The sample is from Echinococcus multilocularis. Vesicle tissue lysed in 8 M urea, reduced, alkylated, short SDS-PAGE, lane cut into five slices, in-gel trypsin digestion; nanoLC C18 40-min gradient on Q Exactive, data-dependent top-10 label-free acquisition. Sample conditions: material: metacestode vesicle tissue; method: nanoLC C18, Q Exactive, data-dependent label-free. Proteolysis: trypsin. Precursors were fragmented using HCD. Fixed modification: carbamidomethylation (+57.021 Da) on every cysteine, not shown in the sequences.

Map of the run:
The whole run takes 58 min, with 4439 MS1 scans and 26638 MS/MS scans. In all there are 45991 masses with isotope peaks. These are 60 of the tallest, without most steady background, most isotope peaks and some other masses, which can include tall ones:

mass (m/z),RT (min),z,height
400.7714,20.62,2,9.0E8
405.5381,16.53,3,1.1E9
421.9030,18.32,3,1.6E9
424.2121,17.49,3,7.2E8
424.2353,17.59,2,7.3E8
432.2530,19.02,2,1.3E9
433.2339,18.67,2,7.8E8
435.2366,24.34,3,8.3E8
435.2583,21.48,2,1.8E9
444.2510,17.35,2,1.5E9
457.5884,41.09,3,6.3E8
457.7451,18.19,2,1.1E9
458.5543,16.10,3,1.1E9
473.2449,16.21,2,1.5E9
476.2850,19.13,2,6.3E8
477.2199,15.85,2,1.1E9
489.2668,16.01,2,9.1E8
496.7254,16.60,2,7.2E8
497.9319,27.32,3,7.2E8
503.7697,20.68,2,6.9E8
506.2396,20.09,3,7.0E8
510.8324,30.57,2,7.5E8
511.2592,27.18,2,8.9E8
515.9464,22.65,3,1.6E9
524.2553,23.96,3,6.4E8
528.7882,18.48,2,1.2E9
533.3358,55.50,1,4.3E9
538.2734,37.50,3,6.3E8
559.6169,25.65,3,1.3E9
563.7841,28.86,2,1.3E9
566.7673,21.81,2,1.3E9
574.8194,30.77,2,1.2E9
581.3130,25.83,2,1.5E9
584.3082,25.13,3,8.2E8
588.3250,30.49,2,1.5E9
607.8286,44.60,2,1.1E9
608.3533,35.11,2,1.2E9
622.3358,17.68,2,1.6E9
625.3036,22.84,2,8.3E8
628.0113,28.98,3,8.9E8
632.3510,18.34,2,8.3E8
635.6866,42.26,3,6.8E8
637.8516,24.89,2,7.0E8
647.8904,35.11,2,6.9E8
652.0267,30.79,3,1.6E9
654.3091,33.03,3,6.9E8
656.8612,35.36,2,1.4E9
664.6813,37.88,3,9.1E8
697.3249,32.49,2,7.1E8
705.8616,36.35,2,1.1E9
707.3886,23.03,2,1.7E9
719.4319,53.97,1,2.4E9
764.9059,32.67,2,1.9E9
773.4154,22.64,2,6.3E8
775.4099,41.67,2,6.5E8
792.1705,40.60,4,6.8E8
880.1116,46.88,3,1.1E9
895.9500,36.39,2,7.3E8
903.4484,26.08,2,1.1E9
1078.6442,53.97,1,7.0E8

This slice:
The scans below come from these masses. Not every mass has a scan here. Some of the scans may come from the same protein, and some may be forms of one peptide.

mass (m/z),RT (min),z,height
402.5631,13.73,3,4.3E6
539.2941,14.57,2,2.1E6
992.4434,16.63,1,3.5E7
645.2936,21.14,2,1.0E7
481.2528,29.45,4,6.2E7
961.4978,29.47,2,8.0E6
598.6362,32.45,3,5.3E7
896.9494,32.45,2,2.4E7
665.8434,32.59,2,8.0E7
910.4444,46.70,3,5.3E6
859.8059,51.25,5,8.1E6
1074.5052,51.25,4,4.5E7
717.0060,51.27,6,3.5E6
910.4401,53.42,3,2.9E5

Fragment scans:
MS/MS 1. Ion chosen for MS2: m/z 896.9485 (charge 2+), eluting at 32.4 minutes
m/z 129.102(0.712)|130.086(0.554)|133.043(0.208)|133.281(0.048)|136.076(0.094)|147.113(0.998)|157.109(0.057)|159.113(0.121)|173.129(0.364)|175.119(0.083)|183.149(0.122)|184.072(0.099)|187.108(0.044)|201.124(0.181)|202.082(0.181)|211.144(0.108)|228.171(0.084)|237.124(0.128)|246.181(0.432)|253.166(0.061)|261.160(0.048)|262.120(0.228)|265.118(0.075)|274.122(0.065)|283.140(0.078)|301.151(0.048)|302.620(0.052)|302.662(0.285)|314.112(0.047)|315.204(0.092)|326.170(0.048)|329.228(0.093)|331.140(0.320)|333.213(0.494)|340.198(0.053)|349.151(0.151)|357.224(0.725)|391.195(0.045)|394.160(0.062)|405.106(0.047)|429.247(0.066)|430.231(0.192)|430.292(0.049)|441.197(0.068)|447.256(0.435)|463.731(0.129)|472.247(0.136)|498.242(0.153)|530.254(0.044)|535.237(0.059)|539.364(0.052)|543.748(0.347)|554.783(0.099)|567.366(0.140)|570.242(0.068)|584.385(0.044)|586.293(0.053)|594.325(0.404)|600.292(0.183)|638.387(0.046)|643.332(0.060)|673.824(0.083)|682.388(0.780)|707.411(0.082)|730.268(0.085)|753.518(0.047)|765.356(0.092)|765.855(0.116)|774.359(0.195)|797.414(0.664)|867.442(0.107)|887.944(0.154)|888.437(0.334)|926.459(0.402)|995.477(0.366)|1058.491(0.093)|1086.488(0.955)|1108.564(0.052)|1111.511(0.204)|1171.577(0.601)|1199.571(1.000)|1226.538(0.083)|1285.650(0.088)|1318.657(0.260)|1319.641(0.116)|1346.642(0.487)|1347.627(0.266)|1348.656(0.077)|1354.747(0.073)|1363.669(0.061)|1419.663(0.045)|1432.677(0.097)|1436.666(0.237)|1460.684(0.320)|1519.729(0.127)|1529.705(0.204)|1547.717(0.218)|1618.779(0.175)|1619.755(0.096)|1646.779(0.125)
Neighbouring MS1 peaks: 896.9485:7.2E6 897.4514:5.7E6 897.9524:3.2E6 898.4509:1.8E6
Plausible peptides:
* SLRPIDDECIFNSVK - 0.99
Protein: Pyruvate dehydrogenase E1 component subunit beta (EmuJ_000956200, A0A068YHS6)
Fragment annotation: b10+ at 1199.57, y1+ at 147.11, b9+ at 1086.49, b6+ at 682.39, b3+ at 357.22, y1-H2O+ at 129.10, b7+ at 797.41, a10+ at 1171.58, y1-NH3+ at 130.09, y3+ at 333.21, b11+ at 1346.64, y4+ at 447.26, y2+ at 246.18, y5+ at 594.33, b8+ at 926.46, a2+ at 173.13, b9++ at 543.75, p-NH3++ at 888.44, b12+ at 1460.68, FNS-H2O internal at 331.14, y12+ at 1436.67, FN internal at 262.12, b13+ at 1547.72, C(cam) immonium at 133.04, b13-H2O+ at 1529.71, y9+ at 1111.51, b13++ at 774.36, y4-NH3+ at 430.23, b10++ at 600.29, b2+ at 201.12, NS internal at 202.08, a14+ at 1618.78, p-H2O++ at 887.94, FNS internal at 349.15, b5+ at 567.37, b8++ at 463.73, a13+ at 1519.73, b14+ at 1646.78, PI-CO internal at 183.15, SV-CO internal at 159.11, b13-NH3++ at 765.86, PI internal at 211.14, y7+ at 867.44, NS-H2O internal at 184.07, a9+ at 1058.49, a3+ at 329.23, y3-H2O+ at 315.20, b13-H2O++ at 765.36, PIDDEC internal at 730.27, y2-H2O+ at 228.17, y10+ at 1226.54, b11++ at 673.82, y6+ at 707.41, NSV-H2O internal at 283.14, PIDD internal at 441.20, PIDDE internal at 570.24, y4-H2O+ at 429.25, CI internal at 274.12, b9-NH3++ at 535.24, b3-NH3+ at 340.20, a5+ at 539.36, NSV internal at 301.15, PID internal at 326.17, IF internal at 261.16, DEC internal at 405.11, SV internal at 187.11

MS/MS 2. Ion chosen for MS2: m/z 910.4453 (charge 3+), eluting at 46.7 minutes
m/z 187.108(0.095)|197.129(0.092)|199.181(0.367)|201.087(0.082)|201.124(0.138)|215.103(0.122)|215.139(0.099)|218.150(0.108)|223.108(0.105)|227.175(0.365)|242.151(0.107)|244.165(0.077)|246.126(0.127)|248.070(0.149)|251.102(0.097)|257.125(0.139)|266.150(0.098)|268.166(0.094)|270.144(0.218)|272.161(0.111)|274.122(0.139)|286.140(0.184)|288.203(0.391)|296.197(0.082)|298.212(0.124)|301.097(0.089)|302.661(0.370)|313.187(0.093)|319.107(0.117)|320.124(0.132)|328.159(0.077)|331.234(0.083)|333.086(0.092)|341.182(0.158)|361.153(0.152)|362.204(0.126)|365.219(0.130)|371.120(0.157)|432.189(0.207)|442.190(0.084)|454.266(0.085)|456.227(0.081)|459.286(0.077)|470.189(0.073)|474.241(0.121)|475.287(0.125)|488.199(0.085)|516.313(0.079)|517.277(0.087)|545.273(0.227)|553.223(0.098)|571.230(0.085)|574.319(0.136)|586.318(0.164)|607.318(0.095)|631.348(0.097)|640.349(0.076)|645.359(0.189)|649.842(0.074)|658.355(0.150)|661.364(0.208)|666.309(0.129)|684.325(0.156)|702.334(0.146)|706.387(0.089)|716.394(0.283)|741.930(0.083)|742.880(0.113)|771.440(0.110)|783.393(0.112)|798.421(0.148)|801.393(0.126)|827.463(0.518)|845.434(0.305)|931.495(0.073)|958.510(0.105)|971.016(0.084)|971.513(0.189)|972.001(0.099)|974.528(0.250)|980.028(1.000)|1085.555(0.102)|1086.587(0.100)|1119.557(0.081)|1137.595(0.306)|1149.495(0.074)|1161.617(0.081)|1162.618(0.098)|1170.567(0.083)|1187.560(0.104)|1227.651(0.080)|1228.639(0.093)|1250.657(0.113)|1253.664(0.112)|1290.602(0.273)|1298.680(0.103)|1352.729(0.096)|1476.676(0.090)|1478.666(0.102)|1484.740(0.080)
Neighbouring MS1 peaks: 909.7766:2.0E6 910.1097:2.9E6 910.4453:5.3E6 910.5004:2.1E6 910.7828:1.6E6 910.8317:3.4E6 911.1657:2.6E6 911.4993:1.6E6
Plausible peptides:
* EGSDVTLVSYSISVGDCLEAADQLAK isolated at M+2 - 0.99
Protein: Pyruvate dehydrogenase E1 component subunit beta (EmuJ_000956200, A0A068YHS6)
Fragment annotation: y8+ at 845.43, y7+ at 716.39, y12+ at 1290.60, y6+ at 645.36, b4-H2O+ at 371.12, b7-H2O+ at 684.33, b7+ at 702.33, y2-NH3+ at 201.12, y5+ at 574.32, b8+ at 801.39, b8-H2O+ at 783.39, y2+ at 218.15, y9+ at 958.51, y14+ at 1476.68, b6-H2O+ at 571.23, b5+ at 488.20, y3+ at 331.23, y4+ at 459.29, b5-H2O+ at 470.19

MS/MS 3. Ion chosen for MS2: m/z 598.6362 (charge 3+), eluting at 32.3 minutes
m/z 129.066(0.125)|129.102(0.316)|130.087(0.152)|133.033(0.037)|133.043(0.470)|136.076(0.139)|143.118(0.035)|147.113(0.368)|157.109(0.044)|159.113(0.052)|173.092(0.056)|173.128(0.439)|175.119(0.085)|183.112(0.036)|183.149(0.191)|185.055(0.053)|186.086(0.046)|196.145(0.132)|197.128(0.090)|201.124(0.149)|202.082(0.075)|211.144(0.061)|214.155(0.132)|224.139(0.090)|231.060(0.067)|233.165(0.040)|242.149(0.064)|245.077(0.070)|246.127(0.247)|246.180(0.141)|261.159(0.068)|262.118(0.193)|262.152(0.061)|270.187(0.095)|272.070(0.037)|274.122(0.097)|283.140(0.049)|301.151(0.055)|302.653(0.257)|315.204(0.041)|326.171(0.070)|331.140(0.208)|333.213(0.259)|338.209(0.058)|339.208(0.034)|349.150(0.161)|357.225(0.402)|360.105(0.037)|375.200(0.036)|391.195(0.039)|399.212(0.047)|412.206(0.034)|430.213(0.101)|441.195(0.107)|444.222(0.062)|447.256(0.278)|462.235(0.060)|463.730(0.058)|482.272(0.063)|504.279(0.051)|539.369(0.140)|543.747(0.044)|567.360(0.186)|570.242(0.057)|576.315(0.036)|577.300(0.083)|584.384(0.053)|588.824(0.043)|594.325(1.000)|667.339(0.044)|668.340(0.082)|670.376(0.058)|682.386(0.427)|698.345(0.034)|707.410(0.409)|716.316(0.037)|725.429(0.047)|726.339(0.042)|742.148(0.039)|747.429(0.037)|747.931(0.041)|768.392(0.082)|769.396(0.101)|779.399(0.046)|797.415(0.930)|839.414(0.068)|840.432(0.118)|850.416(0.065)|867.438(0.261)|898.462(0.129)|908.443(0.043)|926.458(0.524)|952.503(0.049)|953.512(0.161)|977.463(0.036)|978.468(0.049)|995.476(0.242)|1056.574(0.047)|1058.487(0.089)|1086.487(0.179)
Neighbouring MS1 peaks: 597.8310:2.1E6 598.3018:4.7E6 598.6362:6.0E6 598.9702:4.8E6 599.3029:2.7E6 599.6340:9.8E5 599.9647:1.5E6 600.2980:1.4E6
Plausible peptides:
* SLRPIDDECIFNSVK isolated at M+1 - 0.99
Protein: Pyruvate dehydrogenase E1 component subunit beta (EmuJ_000956200, A0A068YHS6)
Fragment annotation: y5+ at 594.33, b7+ at 797.42, b8+ at 926.46, C(cam) immonium at 133.04, a2+ at 173.13, b6+ at 682.39, y6+ at 707.41, b3+ at 357.23, y1+ at 147.11, y1-H2O+ at 129.10, y4+ at 447.26, y7+ at 867.44, y3+ at 333.21, CI-CO internal at 246.13, FNS-H2O internal at 331.14, FN internal at 262.12, PI-CO internal at 183.15, b5+ at 567.36, b9+ at 1086.49, FNS internal at 349.15, y1-NH3+ at 130.09, b2+ at 201.12, y2+ at 246.18, a5+ at 539.37, a8+ at 898.46, PIDD internal at 441.20, CI internal at 274.12, a9+ at 1058.49, y5-NH3+ at 577.30, NS internal at 202.08, DE internal at 245.08, PID internal at 326.17, IF internal at 261.16, DD internal at 231.06, y7-NH3+ at 850.42, RPID internal at 482.27, PI internal at 211.14, IFNS internal at 462.24, b8++ at 463.73, PIDDE internal at 570.24, NSV internal at 301.15, NSV-H2O internal at 283.14, y8-H2O+ at 978.47, b7++ at 399.21, b7-H2O+ at 779.40, b9++ at 543.75, b8-H2O+ at 908.44, y3-H2O+ at 315.20, IF-CO internal at 233.17, DDE internal at 360.11, y5-H2O+ at 576.32, b2-H2O+ at 183.11, IFN internal at 375.20

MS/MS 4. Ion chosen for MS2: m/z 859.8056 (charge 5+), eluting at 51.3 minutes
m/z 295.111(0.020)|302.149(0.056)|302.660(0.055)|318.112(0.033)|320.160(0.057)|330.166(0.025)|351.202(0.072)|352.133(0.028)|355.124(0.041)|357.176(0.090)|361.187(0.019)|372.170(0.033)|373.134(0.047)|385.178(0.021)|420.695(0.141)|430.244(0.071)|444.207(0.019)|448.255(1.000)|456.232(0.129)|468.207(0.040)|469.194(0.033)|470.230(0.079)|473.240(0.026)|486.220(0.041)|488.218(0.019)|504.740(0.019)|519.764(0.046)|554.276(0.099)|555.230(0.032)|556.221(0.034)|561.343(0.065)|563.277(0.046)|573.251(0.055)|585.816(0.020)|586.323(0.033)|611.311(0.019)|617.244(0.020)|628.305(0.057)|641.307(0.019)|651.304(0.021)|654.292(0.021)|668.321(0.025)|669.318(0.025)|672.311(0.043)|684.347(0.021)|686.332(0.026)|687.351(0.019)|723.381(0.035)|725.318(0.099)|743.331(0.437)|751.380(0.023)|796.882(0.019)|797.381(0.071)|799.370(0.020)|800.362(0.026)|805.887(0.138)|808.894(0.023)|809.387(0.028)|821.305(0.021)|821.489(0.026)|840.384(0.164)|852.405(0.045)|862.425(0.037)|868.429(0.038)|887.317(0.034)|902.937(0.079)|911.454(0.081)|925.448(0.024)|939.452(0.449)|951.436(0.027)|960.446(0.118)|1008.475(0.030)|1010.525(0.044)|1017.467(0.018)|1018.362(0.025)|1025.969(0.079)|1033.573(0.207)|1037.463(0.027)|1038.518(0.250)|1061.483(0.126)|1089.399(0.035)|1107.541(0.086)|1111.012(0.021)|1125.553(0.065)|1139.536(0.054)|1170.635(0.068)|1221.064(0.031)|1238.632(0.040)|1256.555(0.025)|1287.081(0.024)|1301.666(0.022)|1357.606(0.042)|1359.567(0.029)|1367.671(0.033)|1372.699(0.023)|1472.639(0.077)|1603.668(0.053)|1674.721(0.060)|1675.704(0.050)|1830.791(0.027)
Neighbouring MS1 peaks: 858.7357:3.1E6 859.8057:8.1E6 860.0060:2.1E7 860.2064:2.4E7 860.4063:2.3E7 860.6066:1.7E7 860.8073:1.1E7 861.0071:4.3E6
Plausible peptides:
* AGIRDDDPVVSLENELMYGVAMDTSDEAMHPDFLIPFGK - 0.99
Protein: Pyruvate dehydrogenase E1 component subunit beta (EmuJ_000956200, A0A068YHS6)
Fragment annotation: y4+ at 448.26, b9+ at 939.45, b7+ at 743.33, b10+ at 1038.52, y9+ at 1033.57, b8+ at 840.38, b8++ at 420.70, b15++ at 805.89, y19++ at 1061.48, y17++ at 960.45, b7-H2O+ at 725.32, b11-H2O++ at 554.28, LEN internal at 357.18, b11-H2O+ at 1107.54, a9+ at 911.45, y16++ at 902.94, y18++ at 1025.97, b9++ at 470.23, y3+ at 351.20, y4-H2O+ at 430.24, b15-NH3++ at 797.38, y10+ at 1170.64, b11+ at 1125.55, y5+ at 561.34, YGV internal at 320.16, b6+ at 628.31, PFG internal at 302.15, y21++ at 1139.54, ENE internal at 373.13, b10++ at 519.76, b11++ at 563.28, y15++ at 852.41, a10+ at 1010.53, ENE-H2O internal at 355.12, LENE internal at 486.22, b12+ at 1238.63, b16++ at 862.43, b7++ at 372.17, PDFLI internal at 586.32, b13+ at 1367.67, AMD internal at 318.11, y22++ at 1221.06, MYG internal at 352.13, y17-H2O++ at 951.44, y7+ at 821.49, PDFL internal at 473.24, SLE internal at 330.17, y14++ at 808.89, y13++ at 751.38, y12+ at 1372.70, y11+ at 1301.67, b13++ at 684.35, y20++ at 1111.01, MY internal at 295.11, y10++ at 585.82, SLEN internal at 444.21, b15-H2O++ at 796.88, b12-NH3++ at 611.31, NELM internal at 488.22, y18-NH3++ at 1017.47

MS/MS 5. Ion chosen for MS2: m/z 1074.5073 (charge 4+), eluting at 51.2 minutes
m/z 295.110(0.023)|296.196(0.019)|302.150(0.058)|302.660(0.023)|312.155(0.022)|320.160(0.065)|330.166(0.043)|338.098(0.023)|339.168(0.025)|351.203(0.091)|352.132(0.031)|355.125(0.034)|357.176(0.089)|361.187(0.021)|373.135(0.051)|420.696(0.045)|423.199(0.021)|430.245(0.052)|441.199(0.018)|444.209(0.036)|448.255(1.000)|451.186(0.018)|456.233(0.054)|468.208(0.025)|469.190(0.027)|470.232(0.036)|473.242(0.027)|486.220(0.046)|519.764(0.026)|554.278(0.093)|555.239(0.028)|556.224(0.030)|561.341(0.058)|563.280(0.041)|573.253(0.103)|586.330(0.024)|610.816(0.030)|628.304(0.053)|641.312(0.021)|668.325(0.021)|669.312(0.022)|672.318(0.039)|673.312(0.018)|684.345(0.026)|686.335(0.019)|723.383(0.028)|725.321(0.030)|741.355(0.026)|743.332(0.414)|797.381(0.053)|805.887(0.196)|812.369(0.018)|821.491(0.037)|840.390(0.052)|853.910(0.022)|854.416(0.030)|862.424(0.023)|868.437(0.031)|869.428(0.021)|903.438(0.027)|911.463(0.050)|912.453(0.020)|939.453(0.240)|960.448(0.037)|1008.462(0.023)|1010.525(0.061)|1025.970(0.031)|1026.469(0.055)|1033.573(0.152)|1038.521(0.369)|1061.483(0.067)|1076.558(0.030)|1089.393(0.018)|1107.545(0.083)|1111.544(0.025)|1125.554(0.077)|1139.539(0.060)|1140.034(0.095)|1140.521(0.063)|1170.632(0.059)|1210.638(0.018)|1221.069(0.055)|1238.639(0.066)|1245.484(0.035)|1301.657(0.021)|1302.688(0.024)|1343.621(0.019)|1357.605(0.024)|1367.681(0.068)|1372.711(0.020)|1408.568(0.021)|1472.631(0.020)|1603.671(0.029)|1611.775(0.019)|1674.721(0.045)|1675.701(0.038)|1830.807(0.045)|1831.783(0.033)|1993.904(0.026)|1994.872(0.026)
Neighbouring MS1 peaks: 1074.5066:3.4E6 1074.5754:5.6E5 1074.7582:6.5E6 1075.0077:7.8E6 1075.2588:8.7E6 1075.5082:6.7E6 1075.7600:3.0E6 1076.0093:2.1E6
The same neutral mass as scan 4, at another charge and at about the same time. Recurring here: that scan's y9+, y10+, y12+, y17++, y18++, y19++, y21++ and y22++.
Plausible peptides:
* AGIRDDDPVVSLENELMYGVAMDTSDEAMHPDFLIPFGK - 0.99
Protein: Pyruvate dehydrogenase E1 component subunit beta (EmuJ_000956200, A0A068YHS6)
Fragment annotation: y4+ at 448.26, b7+ at 743.33, b10+ at 1038.52, b9+ at 939.45, b15++ at 805.89, y9+ at 1033.57, y21++ M+1 at 1140.03, b11-H2O++ at 554.28, y3+ at 351.20, LEN internal at 357.18, b11-H2O+ at 1107.55, b11+ at 1125.55, b13+ at 1367.68, y19++ at 1061.48, b12+ at 1238.64, YGV internal at 320.16, a10+ at 1010.53, y21++ at 1139.54, y10+ at 1170.63, y5+ at 561.34, PFG internal at 302.15, y22++ at 1221.07, y18++ M+1 at 1026.47, b15-NH3++ at 797.38, b6+ at 628.30, b8+ at 840.39, y4-H2O+ at 430.25, ENE internal at 373.14, a9+ at 911.46, LENE internal at 486.22, b8++ at 420.70, SLE internal at 330.17, b11++ at 563.28, y17++ at 960.45, y7+ at 821.49, b9++ at 470.23, SLEN internal at 444.21, ENE-H2O internal at 355.13, MYG internal at 352.13, y18++ at 1025.97, b7-H2O+ at 725.32, b16-NH3++ M+1 at 854.42, b12-H2O++ at 610.82, PDFL internal at 473.24, b10++ at 519.76, b13++ at 684.35, LEN-H2O internal at 339.17, MY internal at 295.11, b16++ at 862.42, b16-NH3++ at 853.91, DPV internal at 312.16, y12+ at 1372.71, PVV internal at 296.20, a12+ at 1210.64

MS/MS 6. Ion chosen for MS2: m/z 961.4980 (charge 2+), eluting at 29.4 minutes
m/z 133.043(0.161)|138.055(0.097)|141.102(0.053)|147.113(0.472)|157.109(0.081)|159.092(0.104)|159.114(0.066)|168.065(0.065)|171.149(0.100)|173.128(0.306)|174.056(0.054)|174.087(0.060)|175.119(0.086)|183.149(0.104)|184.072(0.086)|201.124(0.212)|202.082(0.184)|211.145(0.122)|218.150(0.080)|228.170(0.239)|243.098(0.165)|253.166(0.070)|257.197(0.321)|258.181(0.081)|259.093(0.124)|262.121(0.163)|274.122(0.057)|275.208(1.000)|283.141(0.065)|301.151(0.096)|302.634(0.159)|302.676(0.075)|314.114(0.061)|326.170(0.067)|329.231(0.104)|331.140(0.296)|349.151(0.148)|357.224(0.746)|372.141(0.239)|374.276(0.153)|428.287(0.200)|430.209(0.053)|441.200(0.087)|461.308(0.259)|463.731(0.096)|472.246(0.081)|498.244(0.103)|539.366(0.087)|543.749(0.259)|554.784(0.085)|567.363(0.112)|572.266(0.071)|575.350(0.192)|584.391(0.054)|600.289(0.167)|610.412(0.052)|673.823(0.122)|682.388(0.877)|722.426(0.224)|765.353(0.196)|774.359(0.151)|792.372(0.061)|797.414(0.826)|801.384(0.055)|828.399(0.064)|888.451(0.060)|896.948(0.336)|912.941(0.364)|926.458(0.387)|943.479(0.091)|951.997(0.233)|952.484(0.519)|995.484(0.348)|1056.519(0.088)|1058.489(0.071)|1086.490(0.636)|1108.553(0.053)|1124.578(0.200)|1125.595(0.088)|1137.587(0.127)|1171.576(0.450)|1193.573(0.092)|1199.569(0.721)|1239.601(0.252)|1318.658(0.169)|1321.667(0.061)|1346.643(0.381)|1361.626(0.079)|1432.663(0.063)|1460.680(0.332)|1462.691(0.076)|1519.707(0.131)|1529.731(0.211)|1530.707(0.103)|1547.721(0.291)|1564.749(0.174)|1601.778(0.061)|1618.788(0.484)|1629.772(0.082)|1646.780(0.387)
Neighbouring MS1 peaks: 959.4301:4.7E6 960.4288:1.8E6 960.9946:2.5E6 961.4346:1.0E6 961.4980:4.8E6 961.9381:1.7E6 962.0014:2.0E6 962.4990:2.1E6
Plausible peptides:
* SLRPIDDECIFNSVKK isolated at M+1 - 0.99
Protein: Pyruvate dehydrogenase E1 component subunit beta (EmuJ_000956200, A0A068YHS6)
Fragment annotation: y2+ at 275.21, b6+ at 682.39, b7+ at 797.41, b3+ at 357.22, b10+ at 1199.57, b9+ at 1086.49, p-NH3++ at 952.48, a14+ at 1618.79, y1+ at 147.11, a10+ at 1171.58, b8+ at 926.46, b14+ at 1646.78, b11+ at 1346.64, b12+ at 1460.68, y2-H2O+ at 257.20, a2+ at 173.13, FNS-H2O internal at 331.14, b13+ at 1547.72, y4+ at 461.31, b9++ at 543.75, y10+ at 1239.60, VK internal at 228.17, p-H2O++ at 952.00, y6+ at 722.43, b2+ at 201.12, y9+ at 1124.58, b13-H2O++ at 765.35, y5+ at 575.35, NS internal at 202.08, y13+ at 1564.75, b10++ at 600.29, FN internal at 262.12, C(cam) immonium at 133.04, y3+ at 374.28, b13++ at 774.36, FNS internal at 349.15, PI internal at 211.15, b11++ at 673.82, b5+ at 567.36, PI-CO internal at 183.15, a3+ at 329.23, NSV internal at 301.15, b8++ at 463.73, a5+ at 539.37, PIDD internal at 441.20, NS-H2O internal at 184.07, b14-NH3+ at 1629.77, y2-NH3+ at 258.18, a9+ at 1058.49, PID internal at 326.17, NSV-H2O internal at 283.14, NS-CO internal at 174.09, CI internal at 274.12

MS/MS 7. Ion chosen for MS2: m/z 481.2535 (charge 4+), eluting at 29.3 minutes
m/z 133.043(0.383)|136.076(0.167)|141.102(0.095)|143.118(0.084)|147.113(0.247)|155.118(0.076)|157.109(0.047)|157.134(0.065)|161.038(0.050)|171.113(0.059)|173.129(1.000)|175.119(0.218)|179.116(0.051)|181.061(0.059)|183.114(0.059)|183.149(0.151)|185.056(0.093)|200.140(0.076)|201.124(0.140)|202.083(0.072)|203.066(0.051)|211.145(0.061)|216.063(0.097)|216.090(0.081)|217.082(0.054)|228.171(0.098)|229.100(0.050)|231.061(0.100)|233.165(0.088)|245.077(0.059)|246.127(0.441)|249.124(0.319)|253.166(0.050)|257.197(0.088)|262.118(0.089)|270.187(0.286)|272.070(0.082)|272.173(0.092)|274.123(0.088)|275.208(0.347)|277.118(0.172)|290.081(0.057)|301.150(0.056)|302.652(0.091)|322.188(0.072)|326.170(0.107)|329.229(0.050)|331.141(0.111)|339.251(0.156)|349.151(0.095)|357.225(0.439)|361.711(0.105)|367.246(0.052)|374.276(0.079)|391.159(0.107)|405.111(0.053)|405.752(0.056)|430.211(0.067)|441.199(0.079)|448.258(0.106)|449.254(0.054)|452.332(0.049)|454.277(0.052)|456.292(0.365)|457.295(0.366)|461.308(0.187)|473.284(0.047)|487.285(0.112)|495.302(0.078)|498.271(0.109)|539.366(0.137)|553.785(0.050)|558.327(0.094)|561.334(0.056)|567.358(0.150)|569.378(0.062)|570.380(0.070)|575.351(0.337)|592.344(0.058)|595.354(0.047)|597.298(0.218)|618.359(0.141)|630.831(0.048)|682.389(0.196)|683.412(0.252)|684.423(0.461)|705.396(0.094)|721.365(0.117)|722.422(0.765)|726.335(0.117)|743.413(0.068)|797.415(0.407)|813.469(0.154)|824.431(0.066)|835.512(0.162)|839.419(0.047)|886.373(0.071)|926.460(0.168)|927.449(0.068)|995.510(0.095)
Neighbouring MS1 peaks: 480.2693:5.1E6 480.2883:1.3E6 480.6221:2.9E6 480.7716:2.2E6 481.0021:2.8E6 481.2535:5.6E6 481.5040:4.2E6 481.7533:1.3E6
Plausible peptides:
* SLRPIDDECIFNSVKK isolated at M+1 - 0.99
Protein: Pyruvate dehydrogenase E1 component subunit beta (EmuJ_000956200, A0A068YHS6)
Fragment annotation: a2+ at 173.13, y6+ at 722.42, b3+ at 357.23, b7+ at 797.42, C(cam) immonium at 133.04, y2+ at 275.21, y5+ at 575.35, y1+ at 147.11, b6+ at 682.39, y4+ at 461.31, b8+ at 926.46, y7+ at 835.51, b5+ at 567.36, b2+ at 201.12, a5+ at 539.37, FNS-H2O internal at 331.14, y8++ at 498.27, PID internal at 326.17, y6++ at 361.71, FNS internal at 349.15, y6-NH3+ at 705.40, y5-NH3+ at 558.33, y2-H2O+ at 257.20, PIDD internal at 441.20, y3+ at 374.28, b2-H2O+ at 183.11, NSV internal at 301.15, DEC internal at 405.11, LRP internal at 367.25, b4+ at 454.28, b3++ at 179.12, y9-H2O++ at 553.79, a3+ at 329.23

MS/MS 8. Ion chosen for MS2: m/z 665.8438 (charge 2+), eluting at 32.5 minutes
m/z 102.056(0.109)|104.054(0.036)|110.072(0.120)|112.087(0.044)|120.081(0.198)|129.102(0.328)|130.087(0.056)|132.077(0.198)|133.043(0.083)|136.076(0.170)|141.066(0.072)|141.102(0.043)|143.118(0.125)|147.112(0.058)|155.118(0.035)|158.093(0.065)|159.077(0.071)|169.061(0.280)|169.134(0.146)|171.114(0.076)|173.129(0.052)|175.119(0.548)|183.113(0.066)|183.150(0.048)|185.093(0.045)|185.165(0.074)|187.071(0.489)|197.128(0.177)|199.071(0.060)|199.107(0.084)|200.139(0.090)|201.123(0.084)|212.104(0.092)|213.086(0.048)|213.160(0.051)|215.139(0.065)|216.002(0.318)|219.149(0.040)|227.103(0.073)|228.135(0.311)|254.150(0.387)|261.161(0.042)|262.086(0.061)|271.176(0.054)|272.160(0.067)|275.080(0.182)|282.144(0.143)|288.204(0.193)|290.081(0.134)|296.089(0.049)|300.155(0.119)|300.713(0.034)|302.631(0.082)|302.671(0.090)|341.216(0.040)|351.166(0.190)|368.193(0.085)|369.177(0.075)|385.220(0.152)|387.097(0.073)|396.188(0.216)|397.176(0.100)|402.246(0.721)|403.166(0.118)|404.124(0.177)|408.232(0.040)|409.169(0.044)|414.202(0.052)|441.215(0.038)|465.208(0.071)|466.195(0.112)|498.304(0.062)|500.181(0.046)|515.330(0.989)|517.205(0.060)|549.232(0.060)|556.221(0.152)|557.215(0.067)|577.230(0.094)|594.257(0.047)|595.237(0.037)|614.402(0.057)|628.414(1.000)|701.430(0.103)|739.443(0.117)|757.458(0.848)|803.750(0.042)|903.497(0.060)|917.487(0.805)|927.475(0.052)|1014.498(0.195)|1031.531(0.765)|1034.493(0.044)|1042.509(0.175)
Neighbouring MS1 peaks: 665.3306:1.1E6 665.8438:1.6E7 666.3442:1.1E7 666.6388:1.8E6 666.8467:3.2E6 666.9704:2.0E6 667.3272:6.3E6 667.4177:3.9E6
Plausible peptides:
* EGINCEIINLR - 0.99
Protein: Pyruvate dehydrogenase E1 component subunit beta (EmuJ_000956200, A0A068YHS6)
Fragment annotation: y5+ at 628.41, y4+ at 515.33, y6+ at 757.46, y7+ at 917.49, y8+ at 1031.53, y3+ at 402.25, y1+ at 175.12, b2+ at 187.07, IN internal at 228.14, b2-H2O+ at 169.06, b4-H2O+ at 396.19, y8-NH3+ at 1014.50, y2+ at 288.20, NC internal at 275.08, NCE internal at 404.12, y3-NH3+ at 385.22, b5-H2O+ at 556.22, b3-H2O+ at 282.14, CE internal at 290.08, GI-CO internal at 143.12, b3+ at 300.16, CEI internal at 403.17, y6-H2O+ at 739.44, a1+ at 102.06, b4-NH3+ at 397.18, IN-CO internal at 200.14, C(cam) immonium at 133.04, GI internal at 171.11, a2+ at 159.08, a3+ at 272.16, y1-NH3+ at 158.09, y4-NH3+ at 498.30, CE-CO internal at 262.09, INCE internal at 517.21, y2-NH3+ at 271.18, b4+ at 414.20, R-NH3 immonium at 112.09, IIN internal at 341.22

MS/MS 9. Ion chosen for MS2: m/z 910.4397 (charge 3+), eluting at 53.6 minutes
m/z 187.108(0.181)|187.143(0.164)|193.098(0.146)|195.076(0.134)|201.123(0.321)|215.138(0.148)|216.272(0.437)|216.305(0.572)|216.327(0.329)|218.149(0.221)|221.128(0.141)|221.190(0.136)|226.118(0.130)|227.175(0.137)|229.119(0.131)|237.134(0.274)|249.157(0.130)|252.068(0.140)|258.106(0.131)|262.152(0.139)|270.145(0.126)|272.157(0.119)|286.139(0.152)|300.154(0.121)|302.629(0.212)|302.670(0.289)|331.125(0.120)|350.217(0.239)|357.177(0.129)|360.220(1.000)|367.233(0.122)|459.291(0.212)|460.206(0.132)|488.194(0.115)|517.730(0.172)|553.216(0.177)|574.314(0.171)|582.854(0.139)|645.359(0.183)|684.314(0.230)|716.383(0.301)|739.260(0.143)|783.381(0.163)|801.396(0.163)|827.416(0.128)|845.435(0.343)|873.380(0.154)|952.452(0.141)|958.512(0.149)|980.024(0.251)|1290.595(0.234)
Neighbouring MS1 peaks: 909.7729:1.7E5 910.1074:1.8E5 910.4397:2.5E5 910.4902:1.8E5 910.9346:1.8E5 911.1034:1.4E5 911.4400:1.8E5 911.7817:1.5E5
Plausible peptides:
* EGSDVTLVSYSISVGDCLEAADQLAK isolated at M+2 - 0.90
Protein: Pyruvate dehydrogenase E1 component subunit beta (EmuJ_000956200, A0A068YHS6)
Fragment annotation: y8+ at 845.44, y2-NH3+ at 201.12, y7+ at 716.38, y12+ at 1290.60, b7-H2O+ at 684.31, y2+ at 218.15, y4+ at 459.29, y6+ at 645.36, y5+ at 574.31, b8+ at 801.40, b8-H2O+ at 783.38, y9+ at 958.51, a5+ at 460.21, AAD internal at 258.11, DQL internal at 357.18, y8-H2O+ at 827.42, b5+ at 488.19

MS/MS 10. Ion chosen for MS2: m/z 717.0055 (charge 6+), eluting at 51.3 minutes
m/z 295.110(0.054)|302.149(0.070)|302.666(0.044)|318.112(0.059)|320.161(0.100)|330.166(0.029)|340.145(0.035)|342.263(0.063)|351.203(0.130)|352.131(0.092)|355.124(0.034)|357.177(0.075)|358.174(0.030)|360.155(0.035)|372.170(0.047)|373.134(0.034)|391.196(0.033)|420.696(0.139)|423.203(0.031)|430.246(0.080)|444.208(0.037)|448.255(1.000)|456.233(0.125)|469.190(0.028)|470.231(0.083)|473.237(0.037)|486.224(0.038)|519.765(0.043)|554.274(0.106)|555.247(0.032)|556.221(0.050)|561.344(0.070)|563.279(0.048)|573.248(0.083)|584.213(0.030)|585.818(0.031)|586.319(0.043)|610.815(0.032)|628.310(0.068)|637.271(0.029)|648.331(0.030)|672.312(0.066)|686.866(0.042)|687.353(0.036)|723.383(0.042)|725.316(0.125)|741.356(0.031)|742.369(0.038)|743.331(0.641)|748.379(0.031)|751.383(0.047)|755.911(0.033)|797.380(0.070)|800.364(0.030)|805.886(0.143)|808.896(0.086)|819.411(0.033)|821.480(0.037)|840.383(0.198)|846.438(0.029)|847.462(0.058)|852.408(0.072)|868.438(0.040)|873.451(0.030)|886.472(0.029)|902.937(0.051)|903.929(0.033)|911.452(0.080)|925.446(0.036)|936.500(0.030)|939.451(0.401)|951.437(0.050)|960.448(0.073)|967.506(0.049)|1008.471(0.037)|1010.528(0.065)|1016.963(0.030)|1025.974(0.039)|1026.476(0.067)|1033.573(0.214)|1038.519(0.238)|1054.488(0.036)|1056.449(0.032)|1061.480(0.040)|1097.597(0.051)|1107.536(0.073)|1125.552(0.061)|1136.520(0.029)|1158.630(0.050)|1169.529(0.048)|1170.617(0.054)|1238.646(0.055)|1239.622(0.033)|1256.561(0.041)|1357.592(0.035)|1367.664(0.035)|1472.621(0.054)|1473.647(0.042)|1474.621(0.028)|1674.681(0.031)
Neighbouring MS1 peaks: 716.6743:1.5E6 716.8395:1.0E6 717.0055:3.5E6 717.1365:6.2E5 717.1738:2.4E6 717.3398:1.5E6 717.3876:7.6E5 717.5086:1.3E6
Plausible peptides:
* AGIRDDDPVVSLENELMYGVAMDTSDEAMHPDFLIPFGK isolated at M+2 - 0.98
Protein: Pyruvate dehydrogenase E1 component subunit beta (EmuJ_000956200, A0A068YHS6)
Fragment annotation: y4+ at 448.26, b7+ at 743.33, b9+ at 939.45, b10+ at 1038.52, y9+ at 1033.57, b8+ at 840.38, b15++ at 805.89, b8++ at 420.70, y3+ at 351.20, b7-H2O+ at 725.32, b11-H2O++ at 554.27, YGV internal at 320.16, MYG internal at 352.13, y14++ at 808.90, b9++ at 470.23, a9+ at 911.45, y4-H2O+ at 430.25, LEN internal at 357.18, b11-H2O+ at 1107.54, y17++ at 960.45, y15++ at 852.41, y5+ at 561.34, PFG internal at 302.15, b15-NH3++ at 797.38, b6+ at 628.31, y18++ M+1 at 1026.48, a10+ at 1010.53, b11+ at 1125.55, AMD internal at 318.11, b12+ at 1238.65, MY internal at 295.11, y10+ at 1170.62, y16++ at 902.94, y17-H2O++ at 951.44, b11++ at 563.28, y13++ at 751.38, b7++ at 372.17, PDFLI internal at 586.32, b10++ at 519.77, y12++ at 686.87, y19++ at 1061.48, y18++ at 1025.97, y13-H2O++ at 742.37, PDFL internal at 473.24, y7+ at 821.48, SLEN internal at 444.21, AMH internal at 340.15, PDF internal at 360.16, b13+ at 1367.66, ENE-H2O internal at 355.12, ENE internal at 373.13, YGVA internal at 391.20, b12-H2O++ at 610.82, b14++ at 741.36, y10++ at 585.82, y18-H2O++ at 1016.96, SLE internal at 330.17

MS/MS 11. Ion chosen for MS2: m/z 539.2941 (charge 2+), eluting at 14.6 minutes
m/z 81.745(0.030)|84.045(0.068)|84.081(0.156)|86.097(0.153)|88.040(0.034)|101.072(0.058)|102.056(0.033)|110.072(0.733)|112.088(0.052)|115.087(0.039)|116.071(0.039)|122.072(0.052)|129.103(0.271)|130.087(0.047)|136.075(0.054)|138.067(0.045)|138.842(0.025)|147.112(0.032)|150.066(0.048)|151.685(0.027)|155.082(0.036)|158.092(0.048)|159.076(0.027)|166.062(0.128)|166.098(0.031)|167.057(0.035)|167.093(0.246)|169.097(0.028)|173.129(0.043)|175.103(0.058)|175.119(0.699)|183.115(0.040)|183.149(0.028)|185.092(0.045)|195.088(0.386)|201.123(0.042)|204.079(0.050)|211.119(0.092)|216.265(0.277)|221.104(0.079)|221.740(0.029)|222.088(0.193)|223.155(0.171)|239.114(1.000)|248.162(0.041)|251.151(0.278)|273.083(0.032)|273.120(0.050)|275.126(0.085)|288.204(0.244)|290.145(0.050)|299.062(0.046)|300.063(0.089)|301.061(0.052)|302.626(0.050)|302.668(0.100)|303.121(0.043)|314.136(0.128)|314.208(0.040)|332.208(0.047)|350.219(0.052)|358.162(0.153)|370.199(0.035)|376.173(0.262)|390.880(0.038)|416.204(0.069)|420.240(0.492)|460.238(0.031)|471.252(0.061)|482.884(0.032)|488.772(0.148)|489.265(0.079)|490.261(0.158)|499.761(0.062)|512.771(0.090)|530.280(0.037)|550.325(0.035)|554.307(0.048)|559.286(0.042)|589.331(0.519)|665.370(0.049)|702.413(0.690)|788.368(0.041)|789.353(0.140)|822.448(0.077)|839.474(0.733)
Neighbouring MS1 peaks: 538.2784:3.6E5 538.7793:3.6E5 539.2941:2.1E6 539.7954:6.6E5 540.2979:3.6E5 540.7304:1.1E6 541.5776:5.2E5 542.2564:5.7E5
Plausible peptides:
* THHLVTVDR - 0.99
Protein: Pyruvate dehydrogenase E1 component subunit beta (EmuJ_000956200, A0A068YHS6)
Fragment annotation: b2+ at 239.11, H immonium at 110.07, y7+ at 839.47, y1+ at 175.12, y6+ at 702.41, y5+ at 589.33, y7++ at 420.24, HL internal at 251.15, b3+ at 376.17, HL-CO internal at 223.16, y4+ at 490.26, L/I immonium at 86.10, b3-H2O+ at 358.16, y8++ at 488.77, a2+ at 211.12, HH internal at 275.13, b2-H2O+ at 221.10, y7-NH3+ at 822.45, R-NH3 immonium at 112.09, HLV internal at 350.22, y2+ at 290.15, y2-NH3+ at 273.12, y1-NH3+ at 158.09, VT-CO internal at 173.13, VT internal at 201.12, VT-H2O internal at 183.12, LVT internal at 314.21, D immonium at 88.04

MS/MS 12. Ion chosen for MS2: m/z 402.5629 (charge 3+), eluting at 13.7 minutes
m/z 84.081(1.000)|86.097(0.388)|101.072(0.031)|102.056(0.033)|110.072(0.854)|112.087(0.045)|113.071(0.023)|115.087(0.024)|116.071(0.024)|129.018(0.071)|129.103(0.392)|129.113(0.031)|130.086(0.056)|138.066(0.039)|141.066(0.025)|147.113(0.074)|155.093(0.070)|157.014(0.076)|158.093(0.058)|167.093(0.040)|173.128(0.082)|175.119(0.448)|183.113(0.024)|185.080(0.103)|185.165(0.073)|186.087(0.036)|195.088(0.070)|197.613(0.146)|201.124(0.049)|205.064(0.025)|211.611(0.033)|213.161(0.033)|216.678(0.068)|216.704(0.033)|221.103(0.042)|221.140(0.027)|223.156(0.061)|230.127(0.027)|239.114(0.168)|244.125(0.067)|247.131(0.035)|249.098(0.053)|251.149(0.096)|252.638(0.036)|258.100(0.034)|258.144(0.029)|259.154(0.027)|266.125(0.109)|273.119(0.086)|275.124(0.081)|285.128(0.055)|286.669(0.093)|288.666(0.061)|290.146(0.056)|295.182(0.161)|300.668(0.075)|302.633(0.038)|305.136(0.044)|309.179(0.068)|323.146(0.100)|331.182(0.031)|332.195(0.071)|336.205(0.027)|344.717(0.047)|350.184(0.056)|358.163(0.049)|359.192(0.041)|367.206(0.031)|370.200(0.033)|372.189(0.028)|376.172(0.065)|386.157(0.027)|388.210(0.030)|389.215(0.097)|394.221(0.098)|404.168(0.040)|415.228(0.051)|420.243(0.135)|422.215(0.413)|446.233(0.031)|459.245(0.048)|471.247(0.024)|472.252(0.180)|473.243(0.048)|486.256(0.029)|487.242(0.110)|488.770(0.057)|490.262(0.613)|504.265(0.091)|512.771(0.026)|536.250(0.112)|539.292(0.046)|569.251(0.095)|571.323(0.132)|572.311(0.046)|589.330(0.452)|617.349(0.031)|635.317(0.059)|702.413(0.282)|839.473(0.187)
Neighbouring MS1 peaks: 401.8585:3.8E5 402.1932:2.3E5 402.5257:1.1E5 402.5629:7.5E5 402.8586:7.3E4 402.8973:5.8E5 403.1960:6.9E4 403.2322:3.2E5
Relative to scan 11, this peptide measures about 128.09 Da heavier. Recurring here: scan 11's y1+, y2+, y4+, y5+, y6+, y7+, y7++ and y8++. Moved by the same mass: that scan's b2+ to 367.21 (b3+ here), b3+ to 504.27 (b4+ here).
Plausible peptides:
* KTHHLVTVDR - 0.99
Protein: Pyruvate dehydrogenase E1 component subunit beta (EmuJ_000956200, A0A068YHS6)
Fragment annotation: K-NH3 immonium at 84.08, H immonium at 110.07, y4+ at 490.26, y5+ at 589.33, y1+ at 175.12, L/I immonium at 86.10, y6+ at 702.41, y7+ at 839.47, y4-H2O+ at 472.25, TH internal at 239.11, y7++ at 420.24, y5-H2O+ at 571.32, b4-NH3+ at 487.24, y3+ at 389.22, HL internal at 251.15, b4+ at 504.27, y2-NH3+ at 273.12, VT-CO internal at 173.13, HH internal at 275.12, b5-NH3++ at 300.67, LV-CO internal at 185.17, b5++ at 309.18, b4-NH3++ at 244.13, THH internal at 376.17, HL-CO internal at 223.16, y1-NH3+ at 158.09, y8++ at 488.77, y2+ at 290.15, b3-NH3+ at 350.18, VT internal at 201.12, THH-H2O internal at 358.16, y9++ at 539.29, R-NH3 immonium at 112.09, TH-H2O internal at 221.10, b4++ at 252.64, HH-CO internal at 247.13, LV internal at 213.16, b3+ at 367.21, R immonium at 129.11, b5+ at 617.35, HHL internal at 388.21, b4-H2O+ at 486.26, y3-NH3+ at 372.19, VT-H2O internal at 183.11

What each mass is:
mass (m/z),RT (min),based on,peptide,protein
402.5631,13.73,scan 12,KTHHLVTVDR,Pyruvate dehydrogenase E1 component subunit beta (A0A068YHS6)
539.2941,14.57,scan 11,THHLVTVDR,Pyruvate dehydrogenase E1 component subunit beta (A0A068YHS6)
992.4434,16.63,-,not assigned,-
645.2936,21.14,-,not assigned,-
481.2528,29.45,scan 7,SLRPIDDECIFNSVKK isolated at M+1,Pyruvate dehydrogenase E1 component subunit beta (A0A068YHS6)
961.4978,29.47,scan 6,SLRPIDDECIFNSVKK isolated at M+1,Pyruvate dehydrogenase E1 component subunit beta (A0A068YHS6)
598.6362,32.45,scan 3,SLRPIDDECIFNSVK isolated at M+1,Pyruvate dehydrogenase E1 component subunit beta (A0A068YHS6)
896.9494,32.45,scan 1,SLRPIDDECIFNSVK,Pyruvate dehydrogenase E1 component subunit beta (A0A068YHS6)
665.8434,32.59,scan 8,EGINCEIINLR,Pyruvate dehydrogenase E1 component subunit beta (A0A068YHS6)
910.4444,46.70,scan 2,EGSDVTLVSYSISVGDCLEAADQLAK isolated at M+2,Pyruvate dehydrogenase E1 component subunit beta (A0A068YHS6)
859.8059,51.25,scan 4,AGIRDDDPVVSLENELMYGVAMDTSDEAMHPDFLIPFGK,Pyruvate dehydrogenase E1 component subunit beta (A0A068YHS6)
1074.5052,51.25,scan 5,AGIRDDDPVVSLENELMYGVAMDTSDEAMHPDFLIPFGK,Pyruvate dehydrogenase E1 component subunit beta (A0A068YHS6)
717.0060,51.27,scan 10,AGIRDDDPVVSLENELMYGVAMDTSDEAMHPDFLIPFGK isolated at M+2,Pyruvate dehydrogenase E1 component subunit beta (A0A068YHS6)
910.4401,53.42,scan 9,EGSDVTLVSYSISVGDCLEAADQLAK isolated at M+2,Pyruvate dehydrogenase E1 component subunit beta (A0A068YHS6)

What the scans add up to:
- Scans 1, 2, 3, 4, 5, 6, 7, 8, 9, 10, 11 and 12: 7 peptides of Pyruvate dehydrogenase E1 component subunit beta (EmuJ_000956200, A0A068YHS6). These scans cover residues 188-226 and 232-293 of its 359 residues.